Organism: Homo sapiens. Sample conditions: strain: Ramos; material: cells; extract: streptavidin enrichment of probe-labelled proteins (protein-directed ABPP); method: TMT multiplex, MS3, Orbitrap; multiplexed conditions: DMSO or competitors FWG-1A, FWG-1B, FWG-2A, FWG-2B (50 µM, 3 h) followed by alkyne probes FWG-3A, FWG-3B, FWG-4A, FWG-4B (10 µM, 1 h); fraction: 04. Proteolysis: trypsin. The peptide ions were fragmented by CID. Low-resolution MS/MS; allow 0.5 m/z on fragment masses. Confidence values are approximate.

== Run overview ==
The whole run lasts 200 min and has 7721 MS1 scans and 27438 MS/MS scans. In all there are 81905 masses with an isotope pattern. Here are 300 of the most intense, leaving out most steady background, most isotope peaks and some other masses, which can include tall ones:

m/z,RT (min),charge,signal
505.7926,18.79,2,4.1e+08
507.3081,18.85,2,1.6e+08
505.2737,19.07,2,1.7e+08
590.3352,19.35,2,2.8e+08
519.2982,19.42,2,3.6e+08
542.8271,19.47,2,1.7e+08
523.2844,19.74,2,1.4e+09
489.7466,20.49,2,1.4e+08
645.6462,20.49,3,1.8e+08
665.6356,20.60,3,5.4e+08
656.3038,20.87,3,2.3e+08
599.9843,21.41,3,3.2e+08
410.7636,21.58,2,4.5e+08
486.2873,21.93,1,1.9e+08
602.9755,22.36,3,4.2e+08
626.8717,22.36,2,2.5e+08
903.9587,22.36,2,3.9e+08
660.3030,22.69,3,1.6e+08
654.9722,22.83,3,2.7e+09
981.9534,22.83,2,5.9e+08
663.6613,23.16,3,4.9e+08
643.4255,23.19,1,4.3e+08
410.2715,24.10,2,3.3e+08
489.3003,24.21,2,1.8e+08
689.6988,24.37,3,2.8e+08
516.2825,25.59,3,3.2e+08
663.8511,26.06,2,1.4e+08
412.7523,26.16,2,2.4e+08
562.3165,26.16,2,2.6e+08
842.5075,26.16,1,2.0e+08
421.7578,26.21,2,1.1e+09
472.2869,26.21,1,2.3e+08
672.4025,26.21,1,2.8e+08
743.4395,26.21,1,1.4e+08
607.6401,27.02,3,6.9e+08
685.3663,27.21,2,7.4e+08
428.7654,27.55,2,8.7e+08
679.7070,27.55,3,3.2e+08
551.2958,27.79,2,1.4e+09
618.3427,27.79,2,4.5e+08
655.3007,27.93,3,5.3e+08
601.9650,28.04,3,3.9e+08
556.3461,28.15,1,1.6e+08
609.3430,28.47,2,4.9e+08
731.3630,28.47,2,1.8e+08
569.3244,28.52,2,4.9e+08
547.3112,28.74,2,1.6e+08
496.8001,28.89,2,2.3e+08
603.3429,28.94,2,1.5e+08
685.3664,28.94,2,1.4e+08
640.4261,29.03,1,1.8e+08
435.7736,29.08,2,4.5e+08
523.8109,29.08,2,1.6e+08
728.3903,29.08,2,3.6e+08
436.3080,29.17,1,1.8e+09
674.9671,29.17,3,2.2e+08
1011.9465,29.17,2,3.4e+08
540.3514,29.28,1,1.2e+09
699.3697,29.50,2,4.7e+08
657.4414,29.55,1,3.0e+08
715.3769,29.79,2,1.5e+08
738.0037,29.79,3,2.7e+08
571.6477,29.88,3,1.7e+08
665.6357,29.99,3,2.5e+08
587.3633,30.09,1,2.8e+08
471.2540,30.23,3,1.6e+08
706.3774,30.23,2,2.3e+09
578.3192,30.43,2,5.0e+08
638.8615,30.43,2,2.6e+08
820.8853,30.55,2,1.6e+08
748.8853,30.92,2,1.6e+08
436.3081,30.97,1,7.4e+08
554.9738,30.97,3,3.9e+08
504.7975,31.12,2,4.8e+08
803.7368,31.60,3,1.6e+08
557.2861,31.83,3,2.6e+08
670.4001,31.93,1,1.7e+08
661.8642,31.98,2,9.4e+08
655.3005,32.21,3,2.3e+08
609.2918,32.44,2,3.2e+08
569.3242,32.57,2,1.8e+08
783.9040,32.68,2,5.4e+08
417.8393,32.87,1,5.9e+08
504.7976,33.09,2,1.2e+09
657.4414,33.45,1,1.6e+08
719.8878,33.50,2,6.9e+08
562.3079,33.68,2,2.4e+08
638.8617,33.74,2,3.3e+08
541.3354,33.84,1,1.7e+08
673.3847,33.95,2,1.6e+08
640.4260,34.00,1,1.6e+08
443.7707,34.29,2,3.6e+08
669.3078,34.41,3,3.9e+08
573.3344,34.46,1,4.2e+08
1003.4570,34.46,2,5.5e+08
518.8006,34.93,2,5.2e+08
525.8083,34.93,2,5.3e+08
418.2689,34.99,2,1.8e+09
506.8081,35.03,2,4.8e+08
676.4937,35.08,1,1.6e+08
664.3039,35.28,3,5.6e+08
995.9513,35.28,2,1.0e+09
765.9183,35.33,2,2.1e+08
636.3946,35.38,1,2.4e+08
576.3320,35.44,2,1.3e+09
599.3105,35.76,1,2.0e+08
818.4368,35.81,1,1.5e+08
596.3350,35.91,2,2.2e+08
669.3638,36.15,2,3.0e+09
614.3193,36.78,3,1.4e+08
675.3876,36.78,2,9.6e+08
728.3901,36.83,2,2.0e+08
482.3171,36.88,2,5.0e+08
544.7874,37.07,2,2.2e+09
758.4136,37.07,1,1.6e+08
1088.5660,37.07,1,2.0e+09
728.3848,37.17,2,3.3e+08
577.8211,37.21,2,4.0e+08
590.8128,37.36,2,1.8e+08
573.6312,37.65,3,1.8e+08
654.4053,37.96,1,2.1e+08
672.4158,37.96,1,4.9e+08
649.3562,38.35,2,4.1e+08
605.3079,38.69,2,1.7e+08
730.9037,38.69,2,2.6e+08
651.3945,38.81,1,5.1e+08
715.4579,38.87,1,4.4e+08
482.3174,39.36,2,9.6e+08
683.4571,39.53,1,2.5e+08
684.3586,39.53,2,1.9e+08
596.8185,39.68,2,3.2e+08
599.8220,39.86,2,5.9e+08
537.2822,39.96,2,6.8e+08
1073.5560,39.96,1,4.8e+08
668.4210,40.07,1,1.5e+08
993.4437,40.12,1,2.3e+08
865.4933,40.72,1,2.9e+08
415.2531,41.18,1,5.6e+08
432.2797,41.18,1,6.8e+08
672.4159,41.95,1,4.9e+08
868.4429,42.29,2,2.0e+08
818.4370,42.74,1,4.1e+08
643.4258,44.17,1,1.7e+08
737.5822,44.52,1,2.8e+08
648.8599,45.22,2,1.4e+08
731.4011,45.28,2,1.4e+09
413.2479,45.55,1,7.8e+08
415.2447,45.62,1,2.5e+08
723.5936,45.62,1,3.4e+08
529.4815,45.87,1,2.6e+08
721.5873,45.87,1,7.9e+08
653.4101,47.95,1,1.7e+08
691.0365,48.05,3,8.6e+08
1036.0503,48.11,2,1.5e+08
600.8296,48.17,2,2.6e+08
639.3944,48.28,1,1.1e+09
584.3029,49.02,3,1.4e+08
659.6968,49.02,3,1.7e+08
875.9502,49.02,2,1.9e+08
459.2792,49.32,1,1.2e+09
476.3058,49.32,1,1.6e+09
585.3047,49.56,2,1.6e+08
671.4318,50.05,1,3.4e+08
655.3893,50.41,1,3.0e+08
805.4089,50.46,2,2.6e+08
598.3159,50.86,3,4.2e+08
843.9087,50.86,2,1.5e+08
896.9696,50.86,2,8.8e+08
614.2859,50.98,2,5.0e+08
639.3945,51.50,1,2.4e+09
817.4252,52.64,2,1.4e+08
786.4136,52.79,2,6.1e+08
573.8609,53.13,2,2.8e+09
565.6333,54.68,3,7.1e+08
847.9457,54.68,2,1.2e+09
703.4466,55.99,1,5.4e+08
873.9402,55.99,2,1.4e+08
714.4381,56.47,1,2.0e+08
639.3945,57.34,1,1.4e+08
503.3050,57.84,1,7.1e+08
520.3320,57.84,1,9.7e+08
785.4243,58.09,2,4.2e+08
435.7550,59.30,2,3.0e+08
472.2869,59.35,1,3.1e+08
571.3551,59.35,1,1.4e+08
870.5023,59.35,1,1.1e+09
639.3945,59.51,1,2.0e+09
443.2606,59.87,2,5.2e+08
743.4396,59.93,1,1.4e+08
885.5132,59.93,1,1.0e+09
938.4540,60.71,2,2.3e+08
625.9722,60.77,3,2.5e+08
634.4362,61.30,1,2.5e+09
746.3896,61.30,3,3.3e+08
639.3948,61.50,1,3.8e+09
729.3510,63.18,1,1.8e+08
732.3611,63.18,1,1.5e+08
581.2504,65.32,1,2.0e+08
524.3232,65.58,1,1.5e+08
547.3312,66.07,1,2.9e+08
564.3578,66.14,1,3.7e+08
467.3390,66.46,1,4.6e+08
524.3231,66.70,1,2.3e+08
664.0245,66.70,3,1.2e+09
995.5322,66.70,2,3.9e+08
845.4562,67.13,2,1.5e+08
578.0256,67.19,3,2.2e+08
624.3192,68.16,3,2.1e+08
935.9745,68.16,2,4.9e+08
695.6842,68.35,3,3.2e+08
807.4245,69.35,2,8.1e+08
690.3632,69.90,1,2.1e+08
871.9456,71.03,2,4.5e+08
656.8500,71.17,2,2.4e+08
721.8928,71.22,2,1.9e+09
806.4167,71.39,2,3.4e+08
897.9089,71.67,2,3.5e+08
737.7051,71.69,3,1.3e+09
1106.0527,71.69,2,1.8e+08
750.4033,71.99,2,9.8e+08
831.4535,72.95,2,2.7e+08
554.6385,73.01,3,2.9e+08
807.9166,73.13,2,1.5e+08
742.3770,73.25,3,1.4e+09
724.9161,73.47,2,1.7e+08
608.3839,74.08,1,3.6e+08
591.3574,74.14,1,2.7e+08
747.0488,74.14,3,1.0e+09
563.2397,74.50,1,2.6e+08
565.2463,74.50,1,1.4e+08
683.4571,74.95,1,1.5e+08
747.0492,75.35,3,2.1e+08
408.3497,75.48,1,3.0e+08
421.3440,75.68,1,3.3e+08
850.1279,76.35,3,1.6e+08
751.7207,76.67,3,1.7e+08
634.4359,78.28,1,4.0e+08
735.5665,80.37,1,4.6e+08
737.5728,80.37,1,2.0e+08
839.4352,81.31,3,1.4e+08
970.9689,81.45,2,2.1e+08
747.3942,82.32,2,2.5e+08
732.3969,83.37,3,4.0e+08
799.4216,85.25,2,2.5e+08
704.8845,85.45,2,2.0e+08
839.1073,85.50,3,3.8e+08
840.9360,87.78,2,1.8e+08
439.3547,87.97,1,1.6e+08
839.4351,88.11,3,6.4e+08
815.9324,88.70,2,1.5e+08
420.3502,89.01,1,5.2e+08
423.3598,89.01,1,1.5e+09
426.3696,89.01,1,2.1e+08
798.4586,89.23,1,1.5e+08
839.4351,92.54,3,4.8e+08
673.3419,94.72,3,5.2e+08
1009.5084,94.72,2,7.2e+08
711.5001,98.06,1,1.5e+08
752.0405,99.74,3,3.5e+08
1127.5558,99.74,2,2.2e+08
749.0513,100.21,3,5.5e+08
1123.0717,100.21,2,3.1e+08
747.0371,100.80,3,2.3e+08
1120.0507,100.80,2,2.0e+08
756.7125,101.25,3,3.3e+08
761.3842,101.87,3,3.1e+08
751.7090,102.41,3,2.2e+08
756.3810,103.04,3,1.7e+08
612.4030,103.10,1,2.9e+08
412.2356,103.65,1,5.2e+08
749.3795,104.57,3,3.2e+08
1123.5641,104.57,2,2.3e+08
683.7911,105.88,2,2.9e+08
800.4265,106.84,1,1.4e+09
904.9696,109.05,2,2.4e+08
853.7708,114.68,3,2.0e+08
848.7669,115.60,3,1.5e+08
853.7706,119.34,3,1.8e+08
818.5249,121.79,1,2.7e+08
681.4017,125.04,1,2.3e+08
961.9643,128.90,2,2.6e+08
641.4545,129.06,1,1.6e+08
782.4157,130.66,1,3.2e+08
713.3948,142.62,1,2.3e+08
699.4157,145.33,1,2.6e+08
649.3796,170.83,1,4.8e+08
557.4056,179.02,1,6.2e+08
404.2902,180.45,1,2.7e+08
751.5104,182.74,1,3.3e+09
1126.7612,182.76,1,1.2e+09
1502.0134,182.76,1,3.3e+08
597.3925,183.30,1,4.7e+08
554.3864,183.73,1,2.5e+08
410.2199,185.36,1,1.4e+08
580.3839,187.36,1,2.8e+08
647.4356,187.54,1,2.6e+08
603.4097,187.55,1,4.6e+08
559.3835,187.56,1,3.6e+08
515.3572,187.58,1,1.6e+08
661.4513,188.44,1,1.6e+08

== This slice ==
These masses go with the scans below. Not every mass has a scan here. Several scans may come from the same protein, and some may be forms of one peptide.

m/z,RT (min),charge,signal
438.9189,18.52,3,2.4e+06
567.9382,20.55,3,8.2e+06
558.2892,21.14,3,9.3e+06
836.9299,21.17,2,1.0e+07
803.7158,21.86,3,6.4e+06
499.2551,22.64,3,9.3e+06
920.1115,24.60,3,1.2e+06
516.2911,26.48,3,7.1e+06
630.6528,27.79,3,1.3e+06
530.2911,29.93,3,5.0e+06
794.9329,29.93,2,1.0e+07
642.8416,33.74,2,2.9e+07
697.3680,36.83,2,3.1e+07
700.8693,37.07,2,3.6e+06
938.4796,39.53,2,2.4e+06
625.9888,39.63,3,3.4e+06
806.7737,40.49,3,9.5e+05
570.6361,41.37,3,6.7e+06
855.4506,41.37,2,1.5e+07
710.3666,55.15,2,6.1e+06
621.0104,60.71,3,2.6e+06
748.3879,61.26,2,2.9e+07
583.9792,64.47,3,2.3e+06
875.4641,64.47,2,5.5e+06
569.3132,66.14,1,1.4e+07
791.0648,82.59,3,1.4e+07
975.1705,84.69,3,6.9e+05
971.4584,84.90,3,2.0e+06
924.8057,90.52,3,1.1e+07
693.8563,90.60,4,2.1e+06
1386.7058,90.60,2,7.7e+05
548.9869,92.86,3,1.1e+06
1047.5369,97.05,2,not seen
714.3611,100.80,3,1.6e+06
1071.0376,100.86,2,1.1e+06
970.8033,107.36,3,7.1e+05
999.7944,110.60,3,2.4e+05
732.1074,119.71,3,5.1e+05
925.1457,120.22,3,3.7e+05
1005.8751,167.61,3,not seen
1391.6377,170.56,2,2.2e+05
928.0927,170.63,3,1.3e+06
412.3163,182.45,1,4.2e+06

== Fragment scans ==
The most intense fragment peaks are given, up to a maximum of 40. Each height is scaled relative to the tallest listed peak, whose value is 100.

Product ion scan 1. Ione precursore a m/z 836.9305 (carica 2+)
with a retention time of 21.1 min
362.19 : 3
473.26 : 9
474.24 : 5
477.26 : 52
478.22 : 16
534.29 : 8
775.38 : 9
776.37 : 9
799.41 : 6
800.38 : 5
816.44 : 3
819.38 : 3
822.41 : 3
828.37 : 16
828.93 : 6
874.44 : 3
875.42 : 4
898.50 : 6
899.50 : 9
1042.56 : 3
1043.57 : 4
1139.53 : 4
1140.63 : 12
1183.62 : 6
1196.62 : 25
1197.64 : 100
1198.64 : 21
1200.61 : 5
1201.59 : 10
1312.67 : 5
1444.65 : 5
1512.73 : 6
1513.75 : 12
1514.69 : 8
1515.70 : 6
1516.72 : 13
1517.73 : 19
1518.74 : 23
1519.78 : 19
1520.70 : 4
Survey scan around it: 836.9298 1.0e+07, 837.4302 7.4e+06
Best hit: (+304.21)-GDGPPAVSSQPSGGR (confidence 99%)
Identified fragments: 362.19 b1, 473.26 y5, 477.26 b2, 478.22 b2 iso1, 534.29 b3, 775.38 y8, 799.41 b6, 874.44 y9, 898.50 b7, 1042.56 y11, 1139.53 y12, 1183.62 b10-NH3, 1196.62 y13, 1200.61 b10

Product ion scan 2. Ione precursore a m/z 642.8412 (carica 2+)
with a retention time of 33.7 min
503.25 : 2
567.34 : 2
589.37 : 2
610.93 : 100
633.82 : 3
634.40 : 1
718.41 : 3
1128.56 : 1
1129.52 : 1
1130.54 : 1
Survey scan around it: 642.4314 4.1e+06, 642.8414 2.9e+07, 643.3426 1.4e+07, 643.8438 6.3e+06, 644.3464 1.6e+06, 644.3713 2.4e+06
Best hit: (+304.21)-M(+15.99)DESTLLR (confidence 90%)
Identified fragments: 567.34 b2, 633.82 precursor-H2O++, 718.41 y6

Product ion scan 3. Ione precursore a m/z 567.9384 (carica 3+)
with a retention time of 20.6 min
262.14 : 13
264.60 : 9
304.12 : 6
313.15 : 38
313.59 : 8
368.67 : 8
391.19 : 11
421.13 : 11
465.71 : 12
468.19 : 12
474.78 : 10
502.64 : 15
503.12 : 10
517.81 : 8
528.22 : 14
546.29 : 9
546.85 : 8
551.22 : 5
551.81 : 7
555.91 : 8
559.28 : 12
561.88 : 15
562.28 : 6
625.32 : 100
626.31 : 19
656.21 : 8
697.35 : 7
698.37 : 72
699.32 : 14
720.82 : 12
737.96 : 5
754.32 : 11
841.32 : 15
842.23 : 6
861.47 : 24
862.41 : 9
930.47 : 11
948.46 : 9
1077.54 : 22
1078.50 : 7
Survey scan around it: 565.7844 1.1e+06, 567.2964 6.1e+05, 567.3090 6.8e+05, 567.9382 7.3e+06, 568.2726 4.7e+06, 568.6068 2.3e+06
Best hit: (+304.21)-YTEYSEPHESR (confidence 99%)
Identified fragments: 262.14 y2, 264.60 y4++, 304.12 y5-H2O++, 313.15 y5++, 368.67 y6-H2O++, 391.19 y3, 421.13 y7++, 465.71 b5-H2O++, 468.19 b1, 474.78 b5++, 502.64 y8++, 528.22 y4, 551.22 b2-H2O, 625.32 y5, 626.31 y5 iso1, 656.21 b8++, 698.37 b3, 699.32 b3 iso1, 720.82 b9++, 754.32 y6, 841.32 y7, 842.23 y7 iso1, 861.47 b4, 862.41 b4 iso1, 930.47 b5-H2O, 948.46 b5, 1077.54 b6, 1078.50 b6 iso1

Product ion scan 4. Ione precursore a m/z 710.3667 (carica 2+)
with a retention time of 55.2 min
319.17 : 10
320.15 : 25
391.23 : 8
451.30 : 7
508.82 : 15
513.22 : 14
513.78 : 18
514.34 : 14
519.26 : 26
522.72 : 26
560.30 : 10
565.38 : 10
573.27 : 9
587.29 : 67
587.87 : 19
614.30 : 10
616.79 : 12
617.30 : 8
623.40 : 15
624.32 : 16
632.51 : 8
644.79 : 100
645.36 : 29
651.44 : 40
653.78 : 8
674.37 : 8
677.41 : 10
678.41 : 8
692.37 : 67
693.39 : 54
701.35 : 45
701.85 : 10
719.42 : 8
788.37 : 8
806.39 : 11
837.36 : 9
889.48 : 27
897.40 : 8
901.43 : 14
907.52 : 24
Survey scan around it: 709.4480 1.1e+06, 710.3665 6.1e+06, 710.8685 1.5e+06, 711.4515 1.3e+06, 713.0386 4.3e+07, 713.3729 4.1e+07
Best hit: (+304.21)-VDLSSTHEDL (confidence 99%)
Identified fragments: 451.30 y8++, 508.82 y9++, 513.22 y4, 519.26 b2, 587.29 b8++, 614.30 y5, 632.51 b3, 644.79 b9++, 719.42 b4, 806.39 b5, 889.48 b6-H2O, 901.43 y8, 907.52 b6

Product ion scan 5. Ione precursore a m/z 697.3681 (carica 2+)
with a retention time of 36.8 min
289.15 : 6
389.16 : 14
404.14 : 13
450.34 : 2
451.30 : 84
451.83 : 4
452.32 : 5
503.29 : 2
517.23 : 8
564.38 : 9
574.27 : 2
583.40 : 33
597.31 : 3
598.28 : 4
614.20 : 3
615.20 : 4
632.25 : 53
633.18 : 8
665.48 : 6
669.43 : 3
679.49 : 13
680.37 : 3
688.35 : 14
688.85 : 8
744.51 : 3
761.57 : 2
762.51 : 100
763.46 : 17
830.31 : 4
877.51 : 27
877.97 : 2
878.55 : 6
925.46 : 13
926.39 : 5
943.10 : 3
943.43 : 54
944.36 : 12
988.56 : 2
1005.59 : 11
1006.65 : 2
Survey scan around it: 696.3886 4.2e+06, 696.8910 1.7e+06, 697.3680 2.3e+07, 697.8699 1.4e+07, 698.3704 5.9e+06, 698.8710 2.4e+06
Best hit: DLC(+57.02)QDPTIK(+304.21) (confidence 99%)
Identified fragments: 389.16 b3, 451.30 y1, 503.29 y6++, 517.23 b4, 564.38 y2, 574.27 y7-H2O++, 583.40 y7++, 614.20 b5-H2O, 615.20 b5-NH3, 632.25 b5, 633.18 b5 iso1, 665.48 y3, 688.35 precursor-H2O++, 744.51 y4-H2O, 762.51 y4, 763.46 y4 iso1, 830.31 b7, 877.51 y5, 925.46 b8-H2O, 943.43 b8, 944.36 b8 iso1, 988.56 y6-NH3, 1005.59 y6, 1006.65 y6 iso1

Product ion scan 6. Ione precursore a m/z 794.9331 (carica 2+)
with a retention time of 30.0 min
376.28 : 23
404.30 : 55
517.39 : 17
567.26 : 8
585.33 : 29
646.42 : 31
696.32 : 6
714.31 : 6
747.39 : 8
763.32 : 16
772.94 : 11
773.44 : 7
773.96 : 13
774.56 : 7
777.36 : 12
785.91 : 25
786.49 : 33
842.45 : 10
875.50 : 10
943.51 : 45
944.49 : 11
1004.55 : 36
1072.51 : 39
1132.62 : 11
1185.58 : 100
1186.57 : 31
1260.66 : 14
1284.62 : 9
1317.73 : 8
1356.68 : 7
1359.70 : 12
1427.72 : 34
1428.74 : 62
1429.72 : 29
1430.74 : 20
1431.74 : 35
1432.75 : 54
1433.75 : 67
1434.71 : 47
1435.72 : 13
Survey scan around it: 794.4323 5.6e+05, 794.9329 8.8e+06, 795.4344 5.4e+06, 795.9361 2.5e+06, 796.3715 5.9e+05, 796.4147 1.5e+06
Best hit: (+304.21)-VLETQEQQGPR (confidence 99%)
Identified fragments: 376.28 a1, 404.30 b1, 517.39 b2, 567.26 y5-H2O, 585.33 y5, 646.42 b3, 696.32 y6-H2O, 714.31 y6, 747.39 b4, 785.91 precursor-H2O++, 842.45 y7, 875.50 b5, 943.51 y8, 944.49 y8 iso1, 1004.55 b6, 1072.51 y9, 1132.62 b7, 1185.58 y10, 1186.57 y10 iso1, 1260.66 b8, 1317.73 b9

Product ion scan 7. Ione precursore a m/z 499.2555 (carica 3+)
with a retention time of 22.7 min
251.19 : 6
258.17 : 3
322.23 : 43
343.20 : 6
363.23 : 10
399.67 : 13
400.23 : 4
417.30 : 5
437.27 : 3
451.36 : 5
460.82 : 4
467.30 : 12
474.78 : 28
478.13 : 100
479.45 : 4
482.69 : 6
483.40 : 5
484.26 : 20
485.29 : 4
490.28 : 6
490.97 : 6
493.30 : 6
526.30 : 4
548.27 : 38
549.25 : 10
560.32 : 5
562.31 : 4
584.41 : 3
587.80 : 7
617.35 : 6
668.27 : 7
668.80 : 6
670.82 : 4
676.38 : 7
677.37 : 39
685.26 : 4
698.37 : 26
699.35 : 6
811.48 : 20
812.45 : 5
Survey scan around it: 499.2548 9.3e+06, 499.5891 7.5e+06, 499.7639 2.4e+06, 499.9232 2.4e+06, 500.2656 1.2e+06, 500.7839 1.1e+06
Best hit: (+304.21)-YTEIHPEM(+15.99)R (confidence 98%)
Identified fragments: 322.23 y2, 343.20 y5++, 399.67 y6++, 451.36 y3, 474.78 b5++, 548.27 y4, 549.25 y4 iso1, 587.80 b7++, 685.26 y5, 698.37 b3, 699.35 b3 iso1, 811.48 b4, 812.45 b4 iso1

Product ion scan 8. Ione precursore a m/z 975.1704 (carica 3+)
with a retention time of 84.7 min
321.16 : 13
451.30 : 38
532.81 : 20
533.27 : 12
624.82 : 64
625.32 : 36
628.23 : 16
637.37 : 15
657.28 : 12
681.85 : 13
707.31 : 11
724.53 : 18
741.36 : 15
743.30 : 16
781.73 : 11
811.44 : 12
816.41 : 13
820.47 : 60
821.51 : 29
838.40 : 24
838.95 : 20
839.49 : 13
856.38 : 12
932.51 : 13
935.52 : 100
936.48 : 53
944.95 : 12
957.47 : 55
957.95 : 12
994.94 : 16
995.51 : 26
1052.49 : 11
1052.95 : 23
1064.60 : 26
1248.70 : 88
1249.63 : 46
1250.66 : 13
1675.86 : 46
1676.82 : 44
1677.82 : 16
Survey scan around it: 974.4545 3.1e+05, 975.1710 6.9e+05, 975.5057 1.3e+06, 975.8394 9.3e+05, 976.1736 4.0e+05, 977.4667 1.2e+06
Best hit: (+304.21)-DSSIIDPGTEQDLPSPENSSVK(+304.21) (confidence 90%)
Identified fragments: 451.30 y1, 532.81 y7++, 624.82 y9++, 637.37 y3, 707.31 b4, 724.53 y4 or b11++, 781.73 b12++, 820.47 b5, 838.40 b13++ or y5, 935.52 b6, 936.48 b6 iso1, 995.51 y16++, 1052.95 y17++, 1064.60 y7, 1248.70 y9, 1249.63 y9 iso1, 1675.86 b13, 1676.82 b13 iso1

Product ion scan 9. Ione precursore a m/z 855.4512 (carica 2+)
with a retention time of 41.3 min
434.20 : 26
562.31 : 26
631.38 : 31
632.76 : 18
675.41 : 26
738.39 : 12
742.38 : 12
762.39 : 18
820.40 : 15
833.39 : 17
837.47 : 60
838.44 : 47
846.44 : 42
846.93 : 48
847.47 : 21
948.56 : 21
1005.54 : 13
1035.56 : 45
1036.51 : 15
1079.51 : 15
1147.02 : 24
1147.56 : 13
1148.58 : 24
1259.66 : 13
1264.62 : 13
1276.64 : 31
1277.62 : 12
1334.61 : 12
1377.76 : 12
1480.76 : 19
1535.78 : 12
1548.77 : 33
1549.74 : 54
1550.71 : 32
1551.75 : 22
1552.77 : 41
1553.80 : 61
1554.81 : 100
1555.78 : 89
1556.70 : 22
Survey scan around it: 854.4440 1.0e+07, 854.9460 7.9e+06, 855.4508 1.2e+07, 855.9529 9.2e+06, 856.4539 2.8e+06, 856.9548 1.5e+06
Best hit: (+304.21)-EQLSTSENALTGR (confidence 99%)
Identified fragments: 434.20 b1, 562.31 b2, 631.38 y6, 675.41 b3, 742.38 y7-H2O, 762.39 b4, 846.93 precursor-H2O++, 847.47 y8, 948.56 y9, 1035.56 y10, 1036.51 y10 iso1, 1079.51 b7, 1148.58 y11, 1259.66 y12-NH3, 1264.62 b9, 1276.64 y12, 1277.62 y12 iso1, 1377.76 b10, 1535.78 b12

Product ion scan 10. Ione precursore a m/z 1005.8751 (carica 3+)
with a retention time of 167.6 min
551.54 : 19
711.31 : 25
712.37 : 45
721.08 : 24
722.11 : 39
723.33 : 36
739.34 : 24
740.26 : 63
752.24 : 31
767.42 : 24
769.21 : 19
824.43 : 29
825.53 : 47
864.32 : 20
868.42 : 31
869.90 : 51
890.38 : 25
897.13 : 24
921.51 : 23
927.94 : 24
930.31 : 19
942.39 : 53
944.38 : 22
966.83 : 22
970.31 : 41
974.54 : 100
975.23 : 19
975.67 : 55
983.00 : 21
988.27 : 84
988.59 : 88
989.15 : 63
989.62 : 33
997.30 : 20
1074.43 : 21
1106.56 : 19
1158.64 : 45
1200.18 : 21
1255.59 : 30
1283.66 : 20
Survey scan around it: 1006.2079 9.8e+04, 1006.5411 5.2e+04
Best hit: (+304.21)-FVYFLPSPVNSSNPFFTSQTK(+304.21) (confidence 90%)
Identified fragments: 767.42 y4, 868.42 y5, 869.90 b13-H2O++, 927.94 b14++, 974.54 b5, 1074.43 b16++, 1158.64 b7, 1255.59 b8

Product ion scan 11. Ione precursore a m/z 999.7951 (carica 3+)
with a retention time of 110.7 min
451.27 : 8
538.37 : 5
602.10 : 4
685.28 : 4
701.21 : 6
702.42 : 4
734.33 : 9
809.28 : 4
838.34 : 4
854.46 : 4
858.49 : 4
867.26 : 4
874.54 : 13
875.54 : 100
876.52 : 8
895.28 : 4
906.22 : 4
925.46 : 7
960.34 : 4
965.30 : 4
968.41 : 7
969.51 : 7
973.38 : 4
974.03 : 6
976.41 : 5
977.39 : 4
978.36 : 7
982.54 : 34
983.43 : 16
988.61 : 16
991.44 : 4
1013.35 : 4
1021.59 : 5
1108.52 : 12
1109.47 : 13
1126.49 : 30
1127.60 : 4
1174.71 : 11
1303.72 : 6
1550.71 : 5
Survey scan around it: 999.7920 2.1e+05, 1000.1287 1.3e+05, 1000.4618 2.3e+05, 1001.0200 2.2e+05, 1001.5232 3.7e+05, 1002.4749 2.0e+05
Best hit: (+42.01)-MEVEAVC(+57.02)GGAGEVEAQDSDPAPAFSK(+304.21) (confidence 90%)
Identified fragments: 451.27 y1, 538.37 y2, 602.10 b5, 685.28 y3, 701.21 b6, 734.33 y11++, 874.54 y14-H2O++, 976.41 y16++, 988.61 b19++, 1021.59 y7

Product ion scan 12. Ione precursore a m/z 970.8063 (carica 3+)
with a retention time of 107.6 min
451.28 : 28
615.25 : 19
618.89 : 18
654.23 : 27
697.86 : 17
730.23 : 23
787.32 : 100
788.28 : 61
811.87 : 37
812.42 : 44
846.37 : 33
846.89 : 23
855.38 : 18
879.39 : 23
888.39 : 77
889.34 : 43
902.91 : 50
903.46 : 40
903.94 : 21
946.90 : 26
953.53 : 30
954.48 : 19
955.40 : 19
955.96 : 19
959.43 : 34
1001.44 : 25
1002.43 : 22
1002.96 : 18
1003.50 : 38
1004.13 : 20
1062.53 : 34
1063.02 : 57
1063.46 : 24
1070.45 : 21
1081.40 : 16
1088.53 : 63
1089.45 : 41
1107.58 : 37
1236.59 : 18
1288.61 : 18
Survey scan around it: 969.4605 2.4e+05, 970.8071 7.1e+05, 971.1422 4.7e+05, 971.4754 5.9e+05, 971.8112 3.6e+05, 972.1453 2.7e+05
Best hit: (+304.21)-ETSSGIEVEASDLSLSLTGDDGGPNR (confidence 90%)
Identified fragments: 615.25 y6, 618.89 b9++, 697.86 b11++, 730.23 y7, 787.32 y8, 788.28 y8 iso1, 811.87 b13++, 846.37 b14-H2O++, 855.38 b14++, 879.39 b6, 888.39 y9, 889.34 y9 iso1, 902.91 y18++ or b15-H2O++, 955.96 b16++, 1001.44 y10, 1002.96 b17-H2O++, 1063.02 b18++, 1070.45 y11-H2O, 1088.53 y11, 1089.45 y11 iso1, 1107.58 b8, 1236.59 b9, 1288.61 y13

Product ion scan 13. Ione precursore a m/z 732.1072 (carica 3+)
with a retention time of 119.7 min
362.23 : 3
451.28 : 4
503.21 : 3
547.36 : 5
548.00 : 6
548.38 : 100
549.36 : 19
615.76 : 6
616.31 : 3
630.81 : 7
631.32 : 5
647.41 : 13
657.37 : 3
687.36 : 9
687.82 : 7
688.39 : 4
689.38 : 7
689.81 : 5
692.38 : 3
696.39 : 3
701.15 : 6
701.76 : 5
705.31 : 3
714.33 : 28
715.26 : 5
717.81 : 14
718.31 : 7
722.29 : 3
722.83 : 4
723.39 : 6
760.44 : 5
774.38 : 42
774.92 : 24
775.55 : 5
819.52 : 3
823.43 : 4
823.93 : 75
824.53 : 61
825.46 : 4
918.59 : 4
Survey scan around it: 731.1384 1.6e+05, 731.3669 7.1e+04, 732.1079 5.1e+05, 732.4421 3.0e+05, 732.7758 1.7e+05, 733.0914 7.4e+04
Best hit: (+304.21)-ATAATVVLQAM(+15.99)GLVPK(+304.21) (confidence 90%)
Identified fragments: 451.28 y1, 548.38 y2 or b3, 647.41 y3, 689.38 b11++, 717.81 b12++, 760.44 y4, 774.38 b13++, 819.52 b6, 823.93 y13++ or b14++, 918.59 b7

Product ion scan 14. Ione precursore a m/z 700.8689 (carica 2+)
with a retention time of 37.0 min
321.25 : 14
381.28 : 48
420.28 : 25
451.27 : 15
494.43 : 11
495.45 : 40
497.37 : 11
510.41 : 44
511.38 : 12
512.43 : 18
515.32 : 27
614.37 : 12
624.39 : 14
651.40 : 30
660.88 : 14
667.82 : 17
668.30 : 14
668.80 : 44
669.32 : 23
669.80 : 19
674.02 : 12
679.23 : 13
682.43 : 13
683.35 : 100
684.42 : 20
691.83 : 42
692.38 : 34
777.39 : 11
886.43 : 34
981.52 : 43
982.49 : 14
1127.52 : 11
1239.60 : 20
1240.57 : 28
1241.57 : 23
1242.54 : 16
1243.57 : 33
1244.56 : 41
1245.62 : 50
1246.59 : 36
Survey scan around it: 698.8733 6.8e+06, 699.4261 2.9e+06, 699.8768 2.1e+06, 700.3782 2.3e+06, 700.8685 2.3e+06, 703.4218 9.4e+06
Best hit: (+304.21)-DSSYELQVR (confidence 35%)
Identified fragments: 420.28 b1, 515.32 y4, 691.83 precursor-H2O++, 886.43 b5, 981.52 y8, 982.49 y8 iso1, 1127.52 b7

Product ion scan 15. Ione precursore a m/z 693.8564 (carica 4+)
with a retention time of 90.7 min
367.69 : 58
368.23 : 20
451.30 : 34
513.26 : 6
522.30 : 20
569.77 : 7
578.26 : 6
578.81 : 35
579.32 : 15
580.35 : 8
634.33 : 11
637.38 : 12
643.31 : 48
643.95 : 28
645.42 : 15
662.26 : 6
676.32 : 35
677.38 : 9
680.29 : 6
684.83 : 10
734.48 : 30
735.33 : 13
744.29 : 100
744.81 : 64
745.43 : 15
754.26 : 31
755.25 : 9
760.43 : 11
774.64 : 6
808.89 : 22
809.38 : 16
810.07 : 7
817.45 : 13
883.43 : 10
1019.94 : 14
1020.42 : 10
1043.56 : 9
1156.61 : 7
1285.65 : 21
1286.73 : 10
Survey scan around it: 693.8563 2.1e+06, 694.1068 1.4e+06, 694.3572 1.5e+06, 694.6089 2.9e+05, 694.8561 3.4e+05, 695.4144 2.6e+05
Best hit: (+304.21)-GIGLDGPELEPDEGPEEPGEK(+304.21) (confidence 99%)
Identified fragments: 367.69 y4++, 451.30 y1, 522.30 b8++, 578.81 b9++, 580.35 y2, 634.33 b10-H2O++, 637.38 y3, 643.31 b10++, 645.42 b4, 734.48 y4, 735.33 y4 iso1, 744.29 y11++, 760.43 b5, 808.89 y12++, 817.45 b6, 1019.94 b17++, 1043.56 b8, 1156.61 b9, 1285.65 b10, 1286.73 b10 iso1

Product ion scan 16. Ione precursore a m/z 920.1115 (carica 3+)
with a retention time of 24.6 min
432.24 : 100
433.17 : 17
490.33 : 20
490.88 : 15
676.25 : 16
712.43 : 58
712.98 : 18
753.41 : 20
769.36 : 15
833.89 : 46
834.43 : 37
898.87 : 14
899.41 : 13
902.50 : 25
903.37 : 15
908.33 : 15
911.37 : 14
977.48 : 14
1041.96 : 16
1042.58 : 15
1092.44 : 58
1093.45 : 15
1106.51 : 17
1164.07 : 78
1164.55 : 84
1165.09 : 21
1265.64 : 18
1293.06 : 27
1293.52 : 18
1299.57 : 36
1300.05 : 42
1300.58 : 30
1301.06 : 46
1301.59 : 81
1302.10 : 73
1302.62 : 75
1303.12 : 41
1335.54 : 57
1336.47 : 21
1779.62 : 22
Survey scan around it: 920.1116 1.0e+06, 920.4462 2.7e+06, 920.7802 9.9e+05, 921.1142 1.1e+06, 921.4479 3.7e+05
Best hit: (+304.21)-K(+304.21)LESGGGGEGGEGTEEEDGAER (confidence 90%)
Identified fragments: 432.24 y4, 433.17 y4 iso1, 490.33 b3++, 676.25 y6, 712.43 b9++, 769.36 b11++, 833.89 b12++, 977.48 b15++, 1041.96 b16++, 1092.44 y10, 1093.45 y10 iso1, 1106.51 b17++, 1164.55 b18++, 1293.06 b21++, 1335.54 y13, 1336.47 y13 iso1, 1779.62 y19

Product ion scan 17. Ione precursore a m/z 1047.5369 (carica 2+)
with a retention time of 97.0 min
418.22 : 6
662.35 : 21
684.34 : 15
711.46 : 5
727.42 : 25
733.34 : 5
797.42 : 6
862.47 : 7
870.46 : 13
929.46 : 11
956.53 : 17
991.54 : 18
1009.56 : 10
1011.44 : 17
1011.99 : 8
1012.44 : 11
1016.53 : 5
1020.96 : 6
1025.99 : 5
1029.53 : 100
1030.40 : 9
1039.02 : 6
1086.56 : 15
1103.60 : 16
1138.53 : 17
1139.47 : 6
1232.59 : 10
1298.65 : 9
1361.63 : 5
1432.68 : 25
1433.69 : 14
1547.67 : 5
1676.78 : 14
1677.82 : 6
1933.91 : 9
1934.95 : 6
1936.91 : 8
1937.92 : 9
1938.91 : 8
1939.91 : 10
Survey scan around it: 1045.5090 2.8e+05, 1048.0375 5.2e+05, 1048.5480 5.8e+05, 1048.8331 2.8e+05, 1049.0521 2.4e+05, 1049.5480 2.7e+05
Best hit: (+304.21)-IEDAEEFPNLAVASER (confidence 90%)
Identified fragments: 418.22 b1, 662.35 b3, 727.42 y7-H2O, 733.34 b4, 862.47 b5, 956.53 y9, 991.54 b6, 1086.56 y10-NH3, 1103.60 y10, 1138.53 b7, 1139.47 b7 iso1, 1232.59 y11, 1361.63 y12, 1432.68 y13, 1433.69 y13 iso1, 1547.67 y14, 1676.78 y15, 1677.82 y15 iso1

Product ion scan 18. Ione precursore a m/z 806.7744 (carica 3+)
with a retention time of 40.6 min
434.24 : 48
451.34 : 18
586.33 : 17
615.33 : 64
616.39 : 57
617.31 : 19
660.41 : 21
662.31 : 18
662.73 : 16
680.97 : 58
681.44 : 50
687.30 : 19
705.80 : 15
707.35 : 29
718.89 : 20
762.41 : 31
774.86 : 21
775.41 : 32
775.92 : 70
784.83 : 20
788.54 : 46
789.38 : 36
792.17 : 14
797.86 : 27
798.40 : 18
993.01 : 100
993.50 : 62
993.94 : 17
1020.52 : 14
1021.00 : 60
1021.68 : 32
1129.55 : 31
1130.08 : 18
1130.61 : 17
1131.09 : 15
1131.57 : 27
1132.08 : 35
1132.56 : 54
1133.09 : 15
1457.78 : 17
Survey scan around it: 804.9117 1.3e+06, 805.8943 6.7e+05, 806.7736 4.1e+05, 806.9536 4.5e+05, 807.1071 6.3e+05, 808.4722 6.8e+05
Best hit: (+304.21)-EPPK(+304.21)EETAQLTGPEAGR (confidence 90%)
Identified fragments: 434.24 b1, 586.33 y6, 615.33 y12++, 662.73 y16+++, 687.30 y7, 993.01 y16++

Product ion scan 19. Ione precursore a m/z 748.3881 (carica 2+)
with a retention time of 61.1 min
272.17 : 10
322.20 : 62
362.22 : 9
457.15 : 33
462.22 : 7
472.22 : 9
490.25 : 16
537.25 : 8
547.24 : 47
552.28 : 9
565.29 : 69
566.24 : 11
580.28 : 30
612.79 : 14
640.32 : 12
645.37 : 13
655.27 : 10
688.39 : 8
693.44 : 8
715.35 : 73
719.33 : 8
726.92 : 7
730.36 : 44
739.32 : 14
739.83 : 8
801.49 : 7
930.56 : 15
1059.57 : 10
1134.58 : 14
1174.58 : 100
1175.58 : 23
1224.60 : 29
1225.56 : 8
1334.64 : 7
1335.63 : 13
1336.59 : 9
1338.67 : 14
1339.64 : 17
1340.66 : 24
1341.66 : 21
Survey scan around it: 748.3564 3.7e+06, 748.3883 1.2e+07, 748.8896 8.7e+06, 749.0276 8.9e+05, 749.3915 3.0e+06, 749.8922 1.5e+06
Best hit: (+304.21)-GPGTALEEDFR (confidence 99%)
Identified fragments: 322.20 y2, 362.22 b1, 566.24 y4, 688.39 b5, 739.32 precursor-H2O++, 801.49 b6, 930.56 b7, 1059.57 b8, 1134.58 y10, 1174.58 b9, 1175.58 b9 iso1

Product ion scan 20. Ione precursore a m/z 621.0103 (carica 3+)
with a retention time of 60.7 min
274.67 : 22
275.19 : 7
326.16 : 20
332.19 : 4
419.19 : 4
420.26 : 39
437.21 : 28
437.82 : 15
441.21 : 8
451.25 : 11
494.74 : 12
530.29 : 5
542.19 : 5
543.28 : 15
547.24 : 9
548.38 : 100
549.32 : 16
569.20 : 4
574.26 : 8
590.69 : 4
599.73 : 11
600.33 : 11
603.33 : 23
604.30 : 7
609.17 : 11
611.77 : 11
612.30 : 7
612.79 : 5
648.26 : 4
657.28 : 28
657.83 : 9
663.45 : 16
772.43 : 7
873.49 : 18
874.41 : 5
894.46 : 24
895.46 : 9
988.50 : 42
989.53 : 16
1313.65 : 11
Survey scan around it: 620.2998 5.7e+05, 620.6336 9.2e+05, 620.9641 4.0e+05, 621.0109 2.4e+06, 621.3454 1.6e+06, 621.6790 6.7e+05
Best hit: (+304.21)-DPGPTTDPLDPK(+304.21) (confidence 99%)
Identified fragments: 274.67 y2++, 332.19 y3++, 420.26 b1, 437.21 b6++ or y5++, 451.25 y1, 494.74 y6++ or b7++, 530.29 y2-H2O, 543.28 b8++, 548.38 y2, 549.32 y2 iso1, 574.26 b3, 590.69 b9-H2O++, 599.73 b9++, 648.26 b10-H2O++, 657.28 b10++, 663.45 y3, 772.43 b5, 873.49 b6 or y5, 988.50 b7 or y6, 1313.65 b10

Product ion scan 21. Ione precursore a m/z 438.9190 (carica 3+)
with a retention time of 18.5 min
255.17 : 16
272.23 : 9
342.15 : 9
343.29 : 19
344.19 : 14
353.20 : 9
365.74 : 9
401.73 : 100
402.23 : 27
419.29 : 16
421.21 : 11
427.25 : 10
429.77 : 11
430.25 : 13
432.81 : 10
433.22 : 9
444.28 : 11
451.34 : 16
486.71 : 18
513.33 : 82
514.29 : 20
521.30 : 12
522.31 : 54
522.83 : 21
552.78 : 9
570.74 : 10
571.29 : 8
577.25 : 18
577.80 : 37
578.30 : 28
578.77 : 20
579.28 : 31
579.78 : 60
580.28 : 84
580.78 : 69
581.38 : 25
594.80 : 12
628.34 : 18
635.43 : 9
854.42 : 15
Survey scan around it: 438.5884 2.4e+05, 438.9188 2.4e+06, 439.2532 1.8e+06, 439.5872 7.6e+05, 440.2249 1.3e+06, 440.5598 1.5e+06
Best hit: (+304.21)-RPEDAVAPR (confidence 99%)
Identified fragments: 255.17 y2-NH3, 272.23 y2, 343.29 y3, 401.73 b4++, 486.71 b6++, 513.33 y5, 514.29 y5 iso1, 522.31 b7++, 570.74 b8++, 628.34 y6, 854.42 y8

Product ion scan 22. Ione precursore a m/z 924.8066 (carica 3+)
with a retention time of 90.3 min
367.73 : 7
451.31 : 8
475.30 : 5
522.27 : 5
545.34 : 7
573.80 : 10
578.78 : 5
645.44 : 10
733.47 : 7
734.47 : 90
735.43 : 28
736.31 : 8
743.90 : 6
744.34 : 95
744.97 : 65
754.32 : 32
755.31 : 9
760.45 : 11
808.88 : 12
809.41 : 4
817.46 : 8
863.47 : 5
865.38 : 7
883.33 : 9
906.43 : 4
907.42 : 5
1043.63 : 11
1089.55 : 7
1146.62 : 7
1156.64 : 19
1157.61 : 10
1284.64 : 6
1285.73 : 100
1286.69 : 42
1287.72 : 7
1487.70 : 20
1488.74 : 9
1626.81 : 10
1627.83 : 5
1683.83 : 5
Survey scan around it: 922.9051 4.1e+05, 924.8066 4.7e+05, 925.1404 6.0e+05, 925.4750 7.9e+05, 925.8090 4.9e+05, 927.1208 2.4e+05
Same neutral mass as scan 15, at another charge and at about the same time. Recurring here: that scan's b9, b9++, b10, y1, y4, y4++, y11++ and y12++.
Best hit: (+304.21)-GIGLDGPELEPDEGPEEPGEK(+304.21) (confidence 99%)
Identified fragments: 367.73 y4++, 451.31 y1, 475.30 b2, 522.27 b8++, 545.34 y7++, 573.80 y8++, 578.78 b9++, 645.44 b4, 734.47 y4, 735.43 y4 iso1, 744.34 y11++, 760.45 b5, 808.88 y12++, 817.46 b6, 863.47 y5, 865.38 y13++, 1043.63 b8, 1089.55 y7, 1146.62 y8, 1156.64 b9, 1157.61 b9 iso1, 1285.73 b10, 1286.69 b10 iso1, 1487.70 y11, 1488.74 y11 iso1, 1626.81 b13, 1627.83 b13 iso1, 1683.83 b14

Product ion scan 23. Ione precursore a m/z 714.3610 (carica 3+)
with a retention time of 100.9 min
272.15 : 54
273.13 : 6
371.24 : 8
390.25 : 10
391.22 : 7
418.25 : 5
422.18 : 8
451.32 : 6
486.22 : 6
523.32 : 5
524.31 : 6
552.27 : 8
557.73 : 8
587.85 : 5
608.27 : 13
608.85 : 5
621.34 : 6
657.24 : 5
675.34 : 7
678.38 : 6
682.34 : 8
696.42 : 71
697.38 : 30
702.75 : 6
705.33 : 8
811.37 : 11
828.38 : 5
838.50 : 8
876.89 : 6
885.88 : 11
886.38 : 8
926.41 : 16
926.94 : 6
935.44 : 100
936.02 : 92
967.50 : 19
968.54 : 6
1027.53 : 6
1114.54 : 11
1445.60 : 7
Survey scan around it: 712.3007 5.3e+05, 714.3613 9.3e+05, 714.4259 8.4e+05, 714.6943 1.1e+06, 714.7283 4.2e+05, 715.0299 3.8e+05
Best hit: (+304.21)-IQEYEFTDDPIDVPR (confidence 99%)
Identified fragments: 272.15 y2, 371.24 y3, 390.25 a1, 418.25 b1, 486.22 y4, 557.73 b6++, 587.85 y10++, 608.27 b7++, 675.34 b3, 678.38 y6-H2O, 696.42 y6, 697.38 y6 iso1, 811.37 y7, 828.38 b11++, 838.50 b4, 876.89 b12-H2O++, 885.88 b12++, 926.41 y8, 935.44 b13++, 967.50 b5, 968.54 b5 iso1, 1027.53 y9, 1114.54 b6, 1445.60 b9

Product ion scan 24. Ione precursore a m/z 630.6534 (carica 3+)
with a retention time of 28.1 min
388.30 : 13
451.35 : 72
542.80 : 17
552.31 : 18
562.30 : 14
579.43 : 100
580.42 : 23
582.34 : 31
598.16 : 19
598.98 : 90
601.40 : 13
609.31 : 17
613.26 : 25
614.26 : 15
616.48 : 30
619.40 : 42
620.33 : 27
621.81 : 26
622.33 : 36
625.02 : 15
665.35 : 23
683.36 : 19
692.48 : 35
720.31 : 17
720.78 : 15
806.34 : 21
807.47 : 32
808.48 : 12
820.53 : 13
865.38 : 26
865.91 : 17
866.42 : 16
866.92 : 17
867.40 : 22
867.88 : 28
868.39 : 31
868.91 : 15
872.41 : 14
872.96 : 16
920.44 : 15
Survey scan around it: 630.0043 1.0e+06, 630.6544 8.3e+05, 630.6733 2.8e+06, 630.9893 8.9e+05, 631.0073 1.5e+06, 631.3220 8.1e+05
Best hit: (+304.21)-NSDADFQNNEK(+304.21) (confidence 99%)
Identified fragments: 451.35 y1, 580.42 y2, 598.98 b8++, 625.02 precursor-H2O+++, 692.48 b4, 720.31 b10++, 807.47 b5, 808.48 y4

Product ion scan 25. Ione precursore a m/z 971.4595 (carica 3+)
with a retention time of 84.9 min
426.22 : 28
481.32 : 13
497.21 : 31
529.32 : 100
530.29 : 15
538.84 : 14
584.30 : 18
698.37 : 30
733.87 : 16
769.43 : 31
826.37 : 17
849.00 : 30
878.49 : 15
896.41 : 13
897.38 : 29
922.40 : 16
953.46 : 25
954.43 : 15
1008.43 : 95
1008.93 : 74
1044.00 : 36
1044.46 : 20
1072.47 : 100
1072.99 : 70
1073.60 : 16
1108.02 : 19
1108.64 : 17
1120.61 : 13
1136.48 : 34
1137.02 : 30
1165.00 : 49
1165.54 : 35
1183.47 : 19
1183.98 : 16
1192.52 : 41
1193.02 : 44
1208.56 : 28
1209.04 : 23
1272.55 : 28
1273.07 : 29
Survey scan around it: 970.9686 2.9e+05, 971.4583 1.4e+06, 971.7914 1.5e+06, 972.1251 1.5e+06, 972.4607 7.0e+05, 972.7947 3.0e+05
Best hit: (+42.01)-AAALGASGGAGAGDDDFDQFDK(+304.21)PGAER (confidence 99%)
Identified fragments: 426.22 b5, 481.32 y6++, 497.21 b6, 529.32 y5, 530.29 y5 iso1, 538.84 y7++, 584.30 b7, 698.37 b9, 733.87 y10++, 769.43 b10, 826.37 b11, 849.00 y23+++, 897.38 b12, 922.40 y13++, 1008.43 y15++, 1044.00 y16++, 1072.47 y17++, 1108.02 y18++, 1136.48 y19++, 1165.00 y20++, 1193.02 b22++, 1208.56 y21++, 1273.07 y23++

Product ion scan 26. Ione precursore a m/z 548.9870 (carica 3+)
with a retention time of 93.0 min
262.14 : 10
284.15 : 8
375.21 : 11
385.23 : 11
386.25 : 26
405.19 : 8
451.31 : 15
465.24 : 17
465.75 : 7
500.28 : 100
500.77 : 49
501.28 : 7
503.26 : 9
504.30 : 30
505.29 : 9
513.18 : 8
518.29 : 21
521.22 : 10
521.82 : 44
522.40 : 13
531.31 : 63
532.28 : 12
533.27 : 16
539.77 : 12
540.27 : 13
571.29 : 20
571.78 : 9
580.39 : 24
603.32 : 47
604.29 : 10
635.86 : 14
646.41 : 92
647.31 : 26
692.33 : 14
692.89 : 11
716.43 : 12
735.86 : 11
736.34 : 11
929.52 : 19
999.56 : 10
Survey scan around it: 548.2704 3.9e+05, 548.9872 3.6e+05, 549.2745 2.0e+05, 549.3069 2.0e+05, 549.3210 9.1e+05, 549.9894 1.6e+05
Best hit: (+304.21)-EVLPGEIVEISR (confidence 99%)
Identified fragments: 262.14 y2, 375.21 y3, 465.24 b6++, 500.28 y9++, 504.30 y4, 521.82 b7++, 533.27 b2, 571.29 b8++, 603.32 y5, 604.29 y5 iso1, 635.86 b9++, 646.41 b3, 647.31 b3 iso1, 692.33 b10++, 716.43 y6, 735.86 b11++, 929.52 b6, 999.56 y9

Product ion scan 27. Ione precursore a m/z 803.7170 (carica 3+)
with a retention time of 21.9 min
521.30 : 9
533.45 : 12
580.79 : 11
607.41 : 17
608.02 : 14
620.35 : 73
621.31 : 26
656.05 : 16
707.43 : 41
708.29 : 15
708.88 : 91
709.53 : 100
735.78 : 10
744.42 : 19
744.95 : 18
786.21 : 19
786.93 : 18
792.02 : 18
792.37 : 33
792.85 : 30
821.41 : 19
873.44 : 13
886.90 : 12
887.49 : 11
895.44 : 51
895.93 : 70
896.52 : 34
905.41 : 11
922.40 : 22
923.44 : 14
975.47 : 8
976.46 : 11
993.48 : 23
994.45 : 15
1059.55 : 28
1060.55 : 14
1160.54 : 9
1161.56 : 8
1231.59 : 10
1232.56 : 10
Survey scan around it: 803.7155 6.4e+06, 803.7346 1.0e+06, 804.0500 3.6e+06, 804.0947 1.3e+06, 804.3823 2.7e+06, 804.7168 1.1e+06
Best hit: (+304.21)-NNPNESVTANAATNSPSC(+57.02)TR (confidence 99%)
Identified fragments: 580.79 y11-H2O++ or b8++, 620.35 y5, 621.31 y5 iso1, 707.43 y6, 708.29 y6 iso1, 708.88 b11++, 744.42 b4 or b12++, 821.41 y7, 873.44 b5, 895.93 b15++, 905.41 y8-NH3, 922.40 y8, 923.44 y8 iso1, 975.47 y9-H2O, 976.46 y9-NH3, 993.48 y9, 994.45 y9 iso1, 1059.55 b7, 1060.55 b7 iso1, 1160.54 b8 or y11-H2O, 1231.59 b9 or y12-H2O

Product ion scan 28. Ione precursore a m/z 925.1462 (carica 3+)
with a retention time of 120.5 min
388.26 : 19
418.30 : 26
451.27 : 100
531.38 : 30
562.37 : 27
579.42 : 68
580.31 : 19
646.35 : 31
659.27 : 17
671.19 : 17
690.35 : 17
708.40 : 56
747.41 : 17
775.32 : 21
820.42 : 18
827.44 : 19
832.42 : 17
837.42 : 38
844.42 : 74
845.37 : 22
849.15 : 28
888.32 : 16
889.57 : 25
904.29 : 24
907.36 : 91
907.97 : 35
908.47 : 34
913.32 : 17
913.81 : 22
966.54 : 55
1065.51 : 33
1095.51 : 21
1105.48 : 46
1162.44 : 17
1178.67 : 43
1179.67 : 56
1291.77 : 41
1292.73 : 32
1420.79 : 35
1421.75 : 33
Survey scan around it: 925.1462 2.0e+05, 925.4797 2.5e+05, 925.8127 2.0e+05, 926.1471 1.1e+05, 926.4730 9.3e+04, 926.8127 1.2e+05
Best hit: (+304.21)-IIDTGGGFILEEEEEEEQK(+304.21) (confidence 99%)
Identified fragments: 418.30 b1, 451.27 y1, 531.38 b2, 562.37 y2-NH3, 579.42 y2, 580.31 y2 iso1, 646.35 b10++ or b3, 690.35 y3-H2O, 708.40 y3, 747.41 b4, 775.32 b12++, 820.42 y4-NH3, 837.42 y4, 904.29 b14++, 966.54 y5, 1065.51 b8, 1095.51 y6, 1162.44 b18++, 1178.67 b9 or y18++, 1291.77 b10, 1292.73 b10 iso1, 1420.79 b11, 1421.75 b11 iso1

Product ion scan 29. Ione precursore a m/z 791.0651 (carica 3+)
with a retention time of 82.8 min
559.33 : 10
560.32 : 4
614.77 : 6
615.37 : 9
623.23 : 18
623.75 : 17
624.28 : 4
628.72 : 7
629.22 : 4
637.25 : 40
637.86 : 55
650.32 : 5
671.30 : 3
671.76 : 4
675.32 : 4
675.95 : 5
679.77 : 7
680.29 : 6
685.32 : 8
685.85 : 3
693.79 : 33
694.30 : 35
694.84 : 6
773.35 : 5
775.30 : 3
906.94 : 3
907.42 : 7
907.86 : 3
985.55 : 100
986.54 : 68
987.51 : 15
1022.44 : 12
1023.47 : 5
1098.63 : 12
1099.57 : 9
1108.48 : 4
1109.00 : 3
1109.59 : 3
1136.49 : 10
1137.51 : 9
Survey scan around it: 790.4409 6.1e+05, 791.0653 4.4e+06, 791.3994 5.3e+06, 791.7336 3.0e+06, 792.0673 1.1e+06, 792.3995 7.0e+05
Best hit: (+304.21)-SEEWADNHLPLTDAELAR (confidence 90%)
Identified fragments: 559.33 y5, 560.32 y5 iso1, 637.25 b8++, 650.32 b3, 675.32 y12++, 694.30 b9++, 775.30 y7, 906.94 b13++, 907.42 b5, 985.55 y9, 986.54 y9 iso1, 1022.44 b6, 1023.47 b6 iso1, 1098.63 y10, 1099.57 y10 iso1, 1108.48 a7, 1136.49 b7, 1137.51 b7 iso1

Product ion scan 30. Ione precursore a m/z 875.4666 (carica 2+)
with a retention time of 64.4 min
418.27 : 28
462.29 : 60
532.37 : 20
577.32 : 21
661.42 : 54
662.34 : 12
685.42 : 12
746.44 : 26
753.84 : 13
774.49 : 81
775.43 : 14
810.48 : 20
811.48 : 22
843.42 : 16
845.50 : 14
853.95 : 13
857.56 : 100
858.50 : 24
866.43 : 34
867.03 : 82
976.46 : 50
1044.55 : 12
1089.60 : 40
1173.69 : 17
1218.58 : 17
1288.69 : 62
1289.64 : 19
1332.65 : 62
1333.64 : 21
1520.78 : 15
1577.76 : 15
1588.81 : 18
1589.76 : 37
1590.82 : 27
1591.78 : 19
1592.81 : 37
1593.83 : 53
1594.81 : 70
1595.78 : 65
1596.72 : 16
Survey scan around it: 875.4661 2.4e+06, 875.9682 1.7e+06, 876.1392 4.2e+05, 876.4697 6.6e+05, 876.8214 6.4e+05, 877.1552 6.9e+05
Best hit: (+304.21)-LNEIVGNEDTVSR (confidence 99%)
Identified fragments: 418.27 b1, 462.29 y4, 532.37 b2, 577.32 y5, 661.42 b3, 662.34 b3 iso1, 746.44 a4, 774.49 b4, 775.43 b4 iso1, 845.50 a5, 866.43 precursor-H2O++, 976.46 y9, 1044.55 b7, 1089.60 y10, 1173.69 b8, 1218.58 y11, 1288.69 b9, 1289.64 b9 iso1, 1332.65 y12, 1333.64 y12 iso1

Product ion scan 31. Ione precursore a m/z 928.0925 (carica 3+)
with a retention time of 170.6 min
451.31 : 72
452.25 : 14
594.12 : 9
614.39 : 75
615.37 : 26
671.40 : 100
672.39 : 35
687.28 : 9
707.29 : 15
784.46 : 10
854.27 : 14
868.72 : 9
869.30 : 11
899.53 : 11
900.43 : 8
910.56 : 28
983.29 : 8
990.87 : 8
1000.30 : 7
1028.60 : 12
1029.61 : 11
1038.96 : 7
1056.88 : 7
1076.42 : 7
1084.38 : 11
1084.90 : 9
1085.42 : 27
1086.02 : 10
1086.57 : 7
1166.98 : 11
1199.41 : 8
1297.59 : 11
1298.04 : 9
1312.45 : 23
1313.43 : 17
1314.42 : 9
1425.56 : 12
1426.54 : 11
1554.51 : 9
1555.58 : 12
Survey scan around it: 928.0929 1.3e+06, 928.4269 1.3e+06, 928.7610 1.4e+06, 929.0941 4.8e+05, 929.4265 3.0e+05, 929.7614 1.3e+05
Best hit: (+42.01)-M(+15.99)EC(+57.02)DLM(+15.99)ETDILESLEDLGYK(+304.21) (confidence 99%)
Identified fragments: 451.31 y1, 452.25 y1 iso1, 594.12 b4, 614.39 y2, 615.37 y2 iso1, 671.40 y3, 672.39 y3 iso1, 707.29 b5, 784.46 y4, 854.27 b6, 899.53 y5, 983.29 b7, 990.87 b16-H2O++, 1000.30 b16++, 1028.60 y6, 1038.96 y15++, 1056.88 b17++, 1084.38 b8, 1085.42 b18++, 1086.02 y16-H2O++, 1166.98 b19++, 1199.41 b9, 1297.59 y19++, 1312.45 b10, 1313.43 b10 iso1, 1425.56 b11, 1426.54 b11 iso1, 1554.51 b12

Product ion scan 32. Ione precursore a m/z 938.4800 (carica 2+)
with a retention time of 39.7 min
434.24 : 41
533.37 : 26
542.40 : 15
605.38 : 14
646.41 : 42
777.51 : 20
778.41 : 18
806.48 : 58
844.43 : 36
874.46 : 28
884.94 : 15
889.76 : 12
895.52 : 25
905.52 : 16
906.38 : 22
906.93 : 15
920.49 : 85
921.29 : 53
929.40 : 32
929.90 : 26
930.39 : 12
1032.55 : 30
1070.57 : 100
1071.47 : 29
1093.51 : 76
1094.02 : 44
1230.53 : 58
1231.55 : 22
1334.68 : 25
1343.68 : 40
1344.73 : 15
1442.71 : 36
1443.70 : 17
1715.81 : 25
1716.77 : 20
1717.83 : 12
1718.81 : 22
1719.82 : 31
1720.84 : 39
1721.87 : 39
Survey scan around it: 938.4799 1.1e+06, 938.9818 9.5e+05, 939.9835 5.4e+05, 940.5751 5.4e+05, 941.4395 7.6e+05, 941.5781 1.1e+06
Best hit: (+304.21)-EVLC(+57.02)PESQSPNGVR (confidence 90%)
Identified fragments: 434.24 b1, 533.37 b2, 542.40 y5, 646.41 b3, 806.48 b4, 844.43 y8, 929.40 precursor-H2O++, 1032.55 b6, 1070.57 y10, 1071.47 y10 iso1, 1230.53 y11, 1231.55 y11 iso1, 1334.68 b9, 1343.68 y12, 1344.73 y12 iso1, 1442.71 y13, 1443.70 y13 iso1

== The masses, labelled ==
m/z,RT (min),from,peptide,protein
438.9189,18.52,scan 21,(+304.21)-RPEDAVAPR,LIME1
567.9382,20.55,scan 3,(+304.21)-YTEYSEPHESR,MEF2B (or a close relative)
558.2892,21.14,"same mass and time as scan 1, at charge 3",(+304.21)-GDGPPAVSSQPSGGR,MEF2B
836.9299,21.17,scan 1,(+304.21)-GDGPPAVSSQPSGGR,MEF2B
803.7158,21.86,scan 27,(+304.21)-NNPNESVTANAATNSPSC(+57.02)TR,SECISBP2
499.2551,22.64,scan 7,(+304.21)-YTEIHPEM(+15.99)R,CD38
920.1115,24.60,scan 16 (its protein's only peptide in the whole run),(+304.21)-K(+304.21)LESGGGGEGGEGTEEEDGAER,PRMT6 (rests on one peptide)
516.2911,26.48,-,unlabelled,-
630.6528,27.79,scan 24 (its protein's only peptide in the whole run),(+304.21)-NSDADFQNNEK(+304.21),NSMCE2 (rests on one peptide)
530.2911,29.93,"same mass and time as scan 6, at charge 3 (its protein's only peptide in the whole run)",(+304.21)-VLETQEQQGPR,FANCG (rests on one peptide)
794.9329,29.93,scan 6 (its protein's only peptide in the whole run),(+304.21)-VLETQEQQGPR,FANCG (rests on one peptide)
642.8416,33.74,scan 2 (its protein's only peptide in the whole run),(+304.21)-M(+15.99)DESTLLR,TRABD (rests on one peptide)
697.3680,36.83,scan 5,DLC(+57.02)QDPTIK(+304.21),CD38
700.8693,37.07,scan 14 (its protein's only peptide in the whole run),(+304.21)-DSSYELQVR (only a guess),"IL21R, if the peptide is right (rests on one peptide)"
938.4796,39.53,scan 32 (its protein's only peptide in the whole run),(+304.21)-EVLC(+57.02)PESQSPNGVR,RRP1B (rests on one peptide)
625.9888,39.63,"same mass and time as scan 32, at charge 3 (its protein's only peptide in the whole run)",(+304.21)-EVLC(+57.02)PESQSPNGVR,RRP1B (rests on one peptide)
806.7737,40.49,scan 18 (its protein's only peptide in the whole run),(+304.21)-EPPK(+304.21)EETAQLTGPEAGR,PRRC2A (rests on one peptide)
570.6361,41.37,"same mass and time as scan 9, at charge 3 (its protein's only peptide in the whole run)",(+304.21)-EQLSTSENALTGR,ARNT (rests on one peptide)
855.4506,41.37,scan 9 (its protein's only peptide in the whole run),(+304.21)-EQLSTSENALTGR,ARNT (rests on one peptide)
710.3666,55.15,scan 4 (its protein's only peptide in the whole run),(+304.21)-VDLSSTHEDL,SLC17A9 (rests on one peptide)
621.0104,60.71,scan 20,(+304.21)-DPGPTTDPLDPK(+304.21),LIME1
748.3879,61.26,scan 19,(+304.21)-GPGTALEEDFR,ZC3H12D
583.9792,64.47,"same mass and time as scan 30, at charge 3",(+304.21)-LNEIVGNEDTVSR,RFC2
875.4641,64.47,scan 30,(+304.21)-LNEIVGNEDTVSR,RFC2
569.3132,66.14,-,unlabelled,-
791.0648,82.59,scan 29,(+304.21)-SEEWADNHLPLTDAELAR,PLIN3
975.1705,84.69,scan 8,(+304.21)-DSSIIDPGTEQDLPSPENSSVK(+304.21),USP34
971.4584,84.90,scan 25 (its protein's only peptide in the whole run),(+42.01)-AAALGASGGAGAGDDDFDQFDK(+304.21)PGAER,RBM33 (rests on one peptide)
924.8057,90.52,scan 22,(+304.21)-GIGLDGPELEPDEGPEEPGEK(+304.21),MEF2B (or a close relative)
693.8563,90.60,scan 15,(+304.21)-GIGLDGPELEPDEGPEEPGEK(+304.21),MEF2B (or a close relative)
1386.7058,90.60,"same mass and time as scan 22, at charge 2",(+304.21)-GIGLDGPELEPDEGPEEPGEK(+304.21),MEF2B (or a close relative)
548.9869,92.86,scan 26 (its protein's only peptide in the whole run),(+304.21)-EVLPGEIVEISR,PPAT (rests on one peptide)
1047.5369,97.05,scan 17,(+304.21)-IEDAEEFPNLAVASER,SECISBP2
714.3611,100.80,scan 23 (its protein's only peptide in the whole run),(+304.21)-IQEYEFTDDPIDVPR,TADA3 (rests on one peptide)
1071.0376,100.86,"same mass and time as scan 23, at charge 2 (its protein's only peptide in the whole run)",(+304.21)-IQEYEFTDDPIDVPR,TADA3 (rests on one peptide)
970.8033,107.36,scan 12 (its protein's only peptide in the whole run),(+304.21)-ETSSGIEVEASDLSLSLTGDDGGPNR,DCAF8 (rests on one peptide)
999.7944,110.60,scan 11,(+42.01)-MEVEAVC(+57.02)GGAGEVEAQDSDPAPAFSK(+304.21),RFC2
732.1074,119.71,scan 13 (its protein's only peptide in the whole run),(+304.21)-ATAATVVLQAM(+15.99)GLVPK(+304.21),SON (rests on one peptide)
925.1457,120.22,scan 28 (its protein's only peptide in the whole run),(+304.21)-IIDTGGGFILEEEEEEEQK(+304.21),XPA (rests on one peptide)
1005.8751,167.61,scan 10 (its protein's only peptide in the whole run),(+304.21)-FVYFLPSPVNSSNPFFTSQTK(+304.21),ZNF292 (rests on one peptide)
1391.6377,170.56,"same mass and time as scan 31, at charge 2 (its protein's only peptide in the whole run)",(+42.01)-M(+15.99)EC(+57.02)DLM(+15.99)ETDILESLEDLGYK(+304.21),FAM98A (rests on one peptide)
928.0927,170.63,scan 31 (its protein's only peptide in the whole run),(+42.01)-M(+15.99)EC(+57.02)DLM(+15.99)ETDILESLEDLGYK(+304.21),FAM98A (rests on one peptide)
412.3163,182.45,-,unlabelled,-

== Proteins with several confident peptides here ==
- Scans 1, 3, 15 and 22: 3 peptides of Isoform 2 of Myocyte-specific enhancer factor 2B (MEF2B, Q02080-2). These scans cover residues 69-79, 92-112 and 283-297 of its 368 residues. 2 of the peptides could also come from a close relative.
- Scans 5 and 7: 2 peptides of ADP-ribosyl cyclase/cyclic ADP-ribose hydrolase 1 (CD38, P28907). These scans cover residues 70-78 and 252-260 of its 300 residues.
- Scans 11 and 30: 2 peptides of Replication factor C subunit 2 (RFC2, P35250). These scans cover residues 1-26 and 47-59 of its 354 residues.
- Scans 17 and 27: 2 peptides of Selenocysteine insertion sequence-binding protein 2 (SECISBP2, Q96T21). These scans cover residues 274-293 and 403-418 of its 854 residues.
- Scans 20 and 21: 2 peptides of Lck-interacting transmembrane adapter 1 (LIME1, Q9H400). These scans cover residues 33-41 and 210-221 of its 295 residues.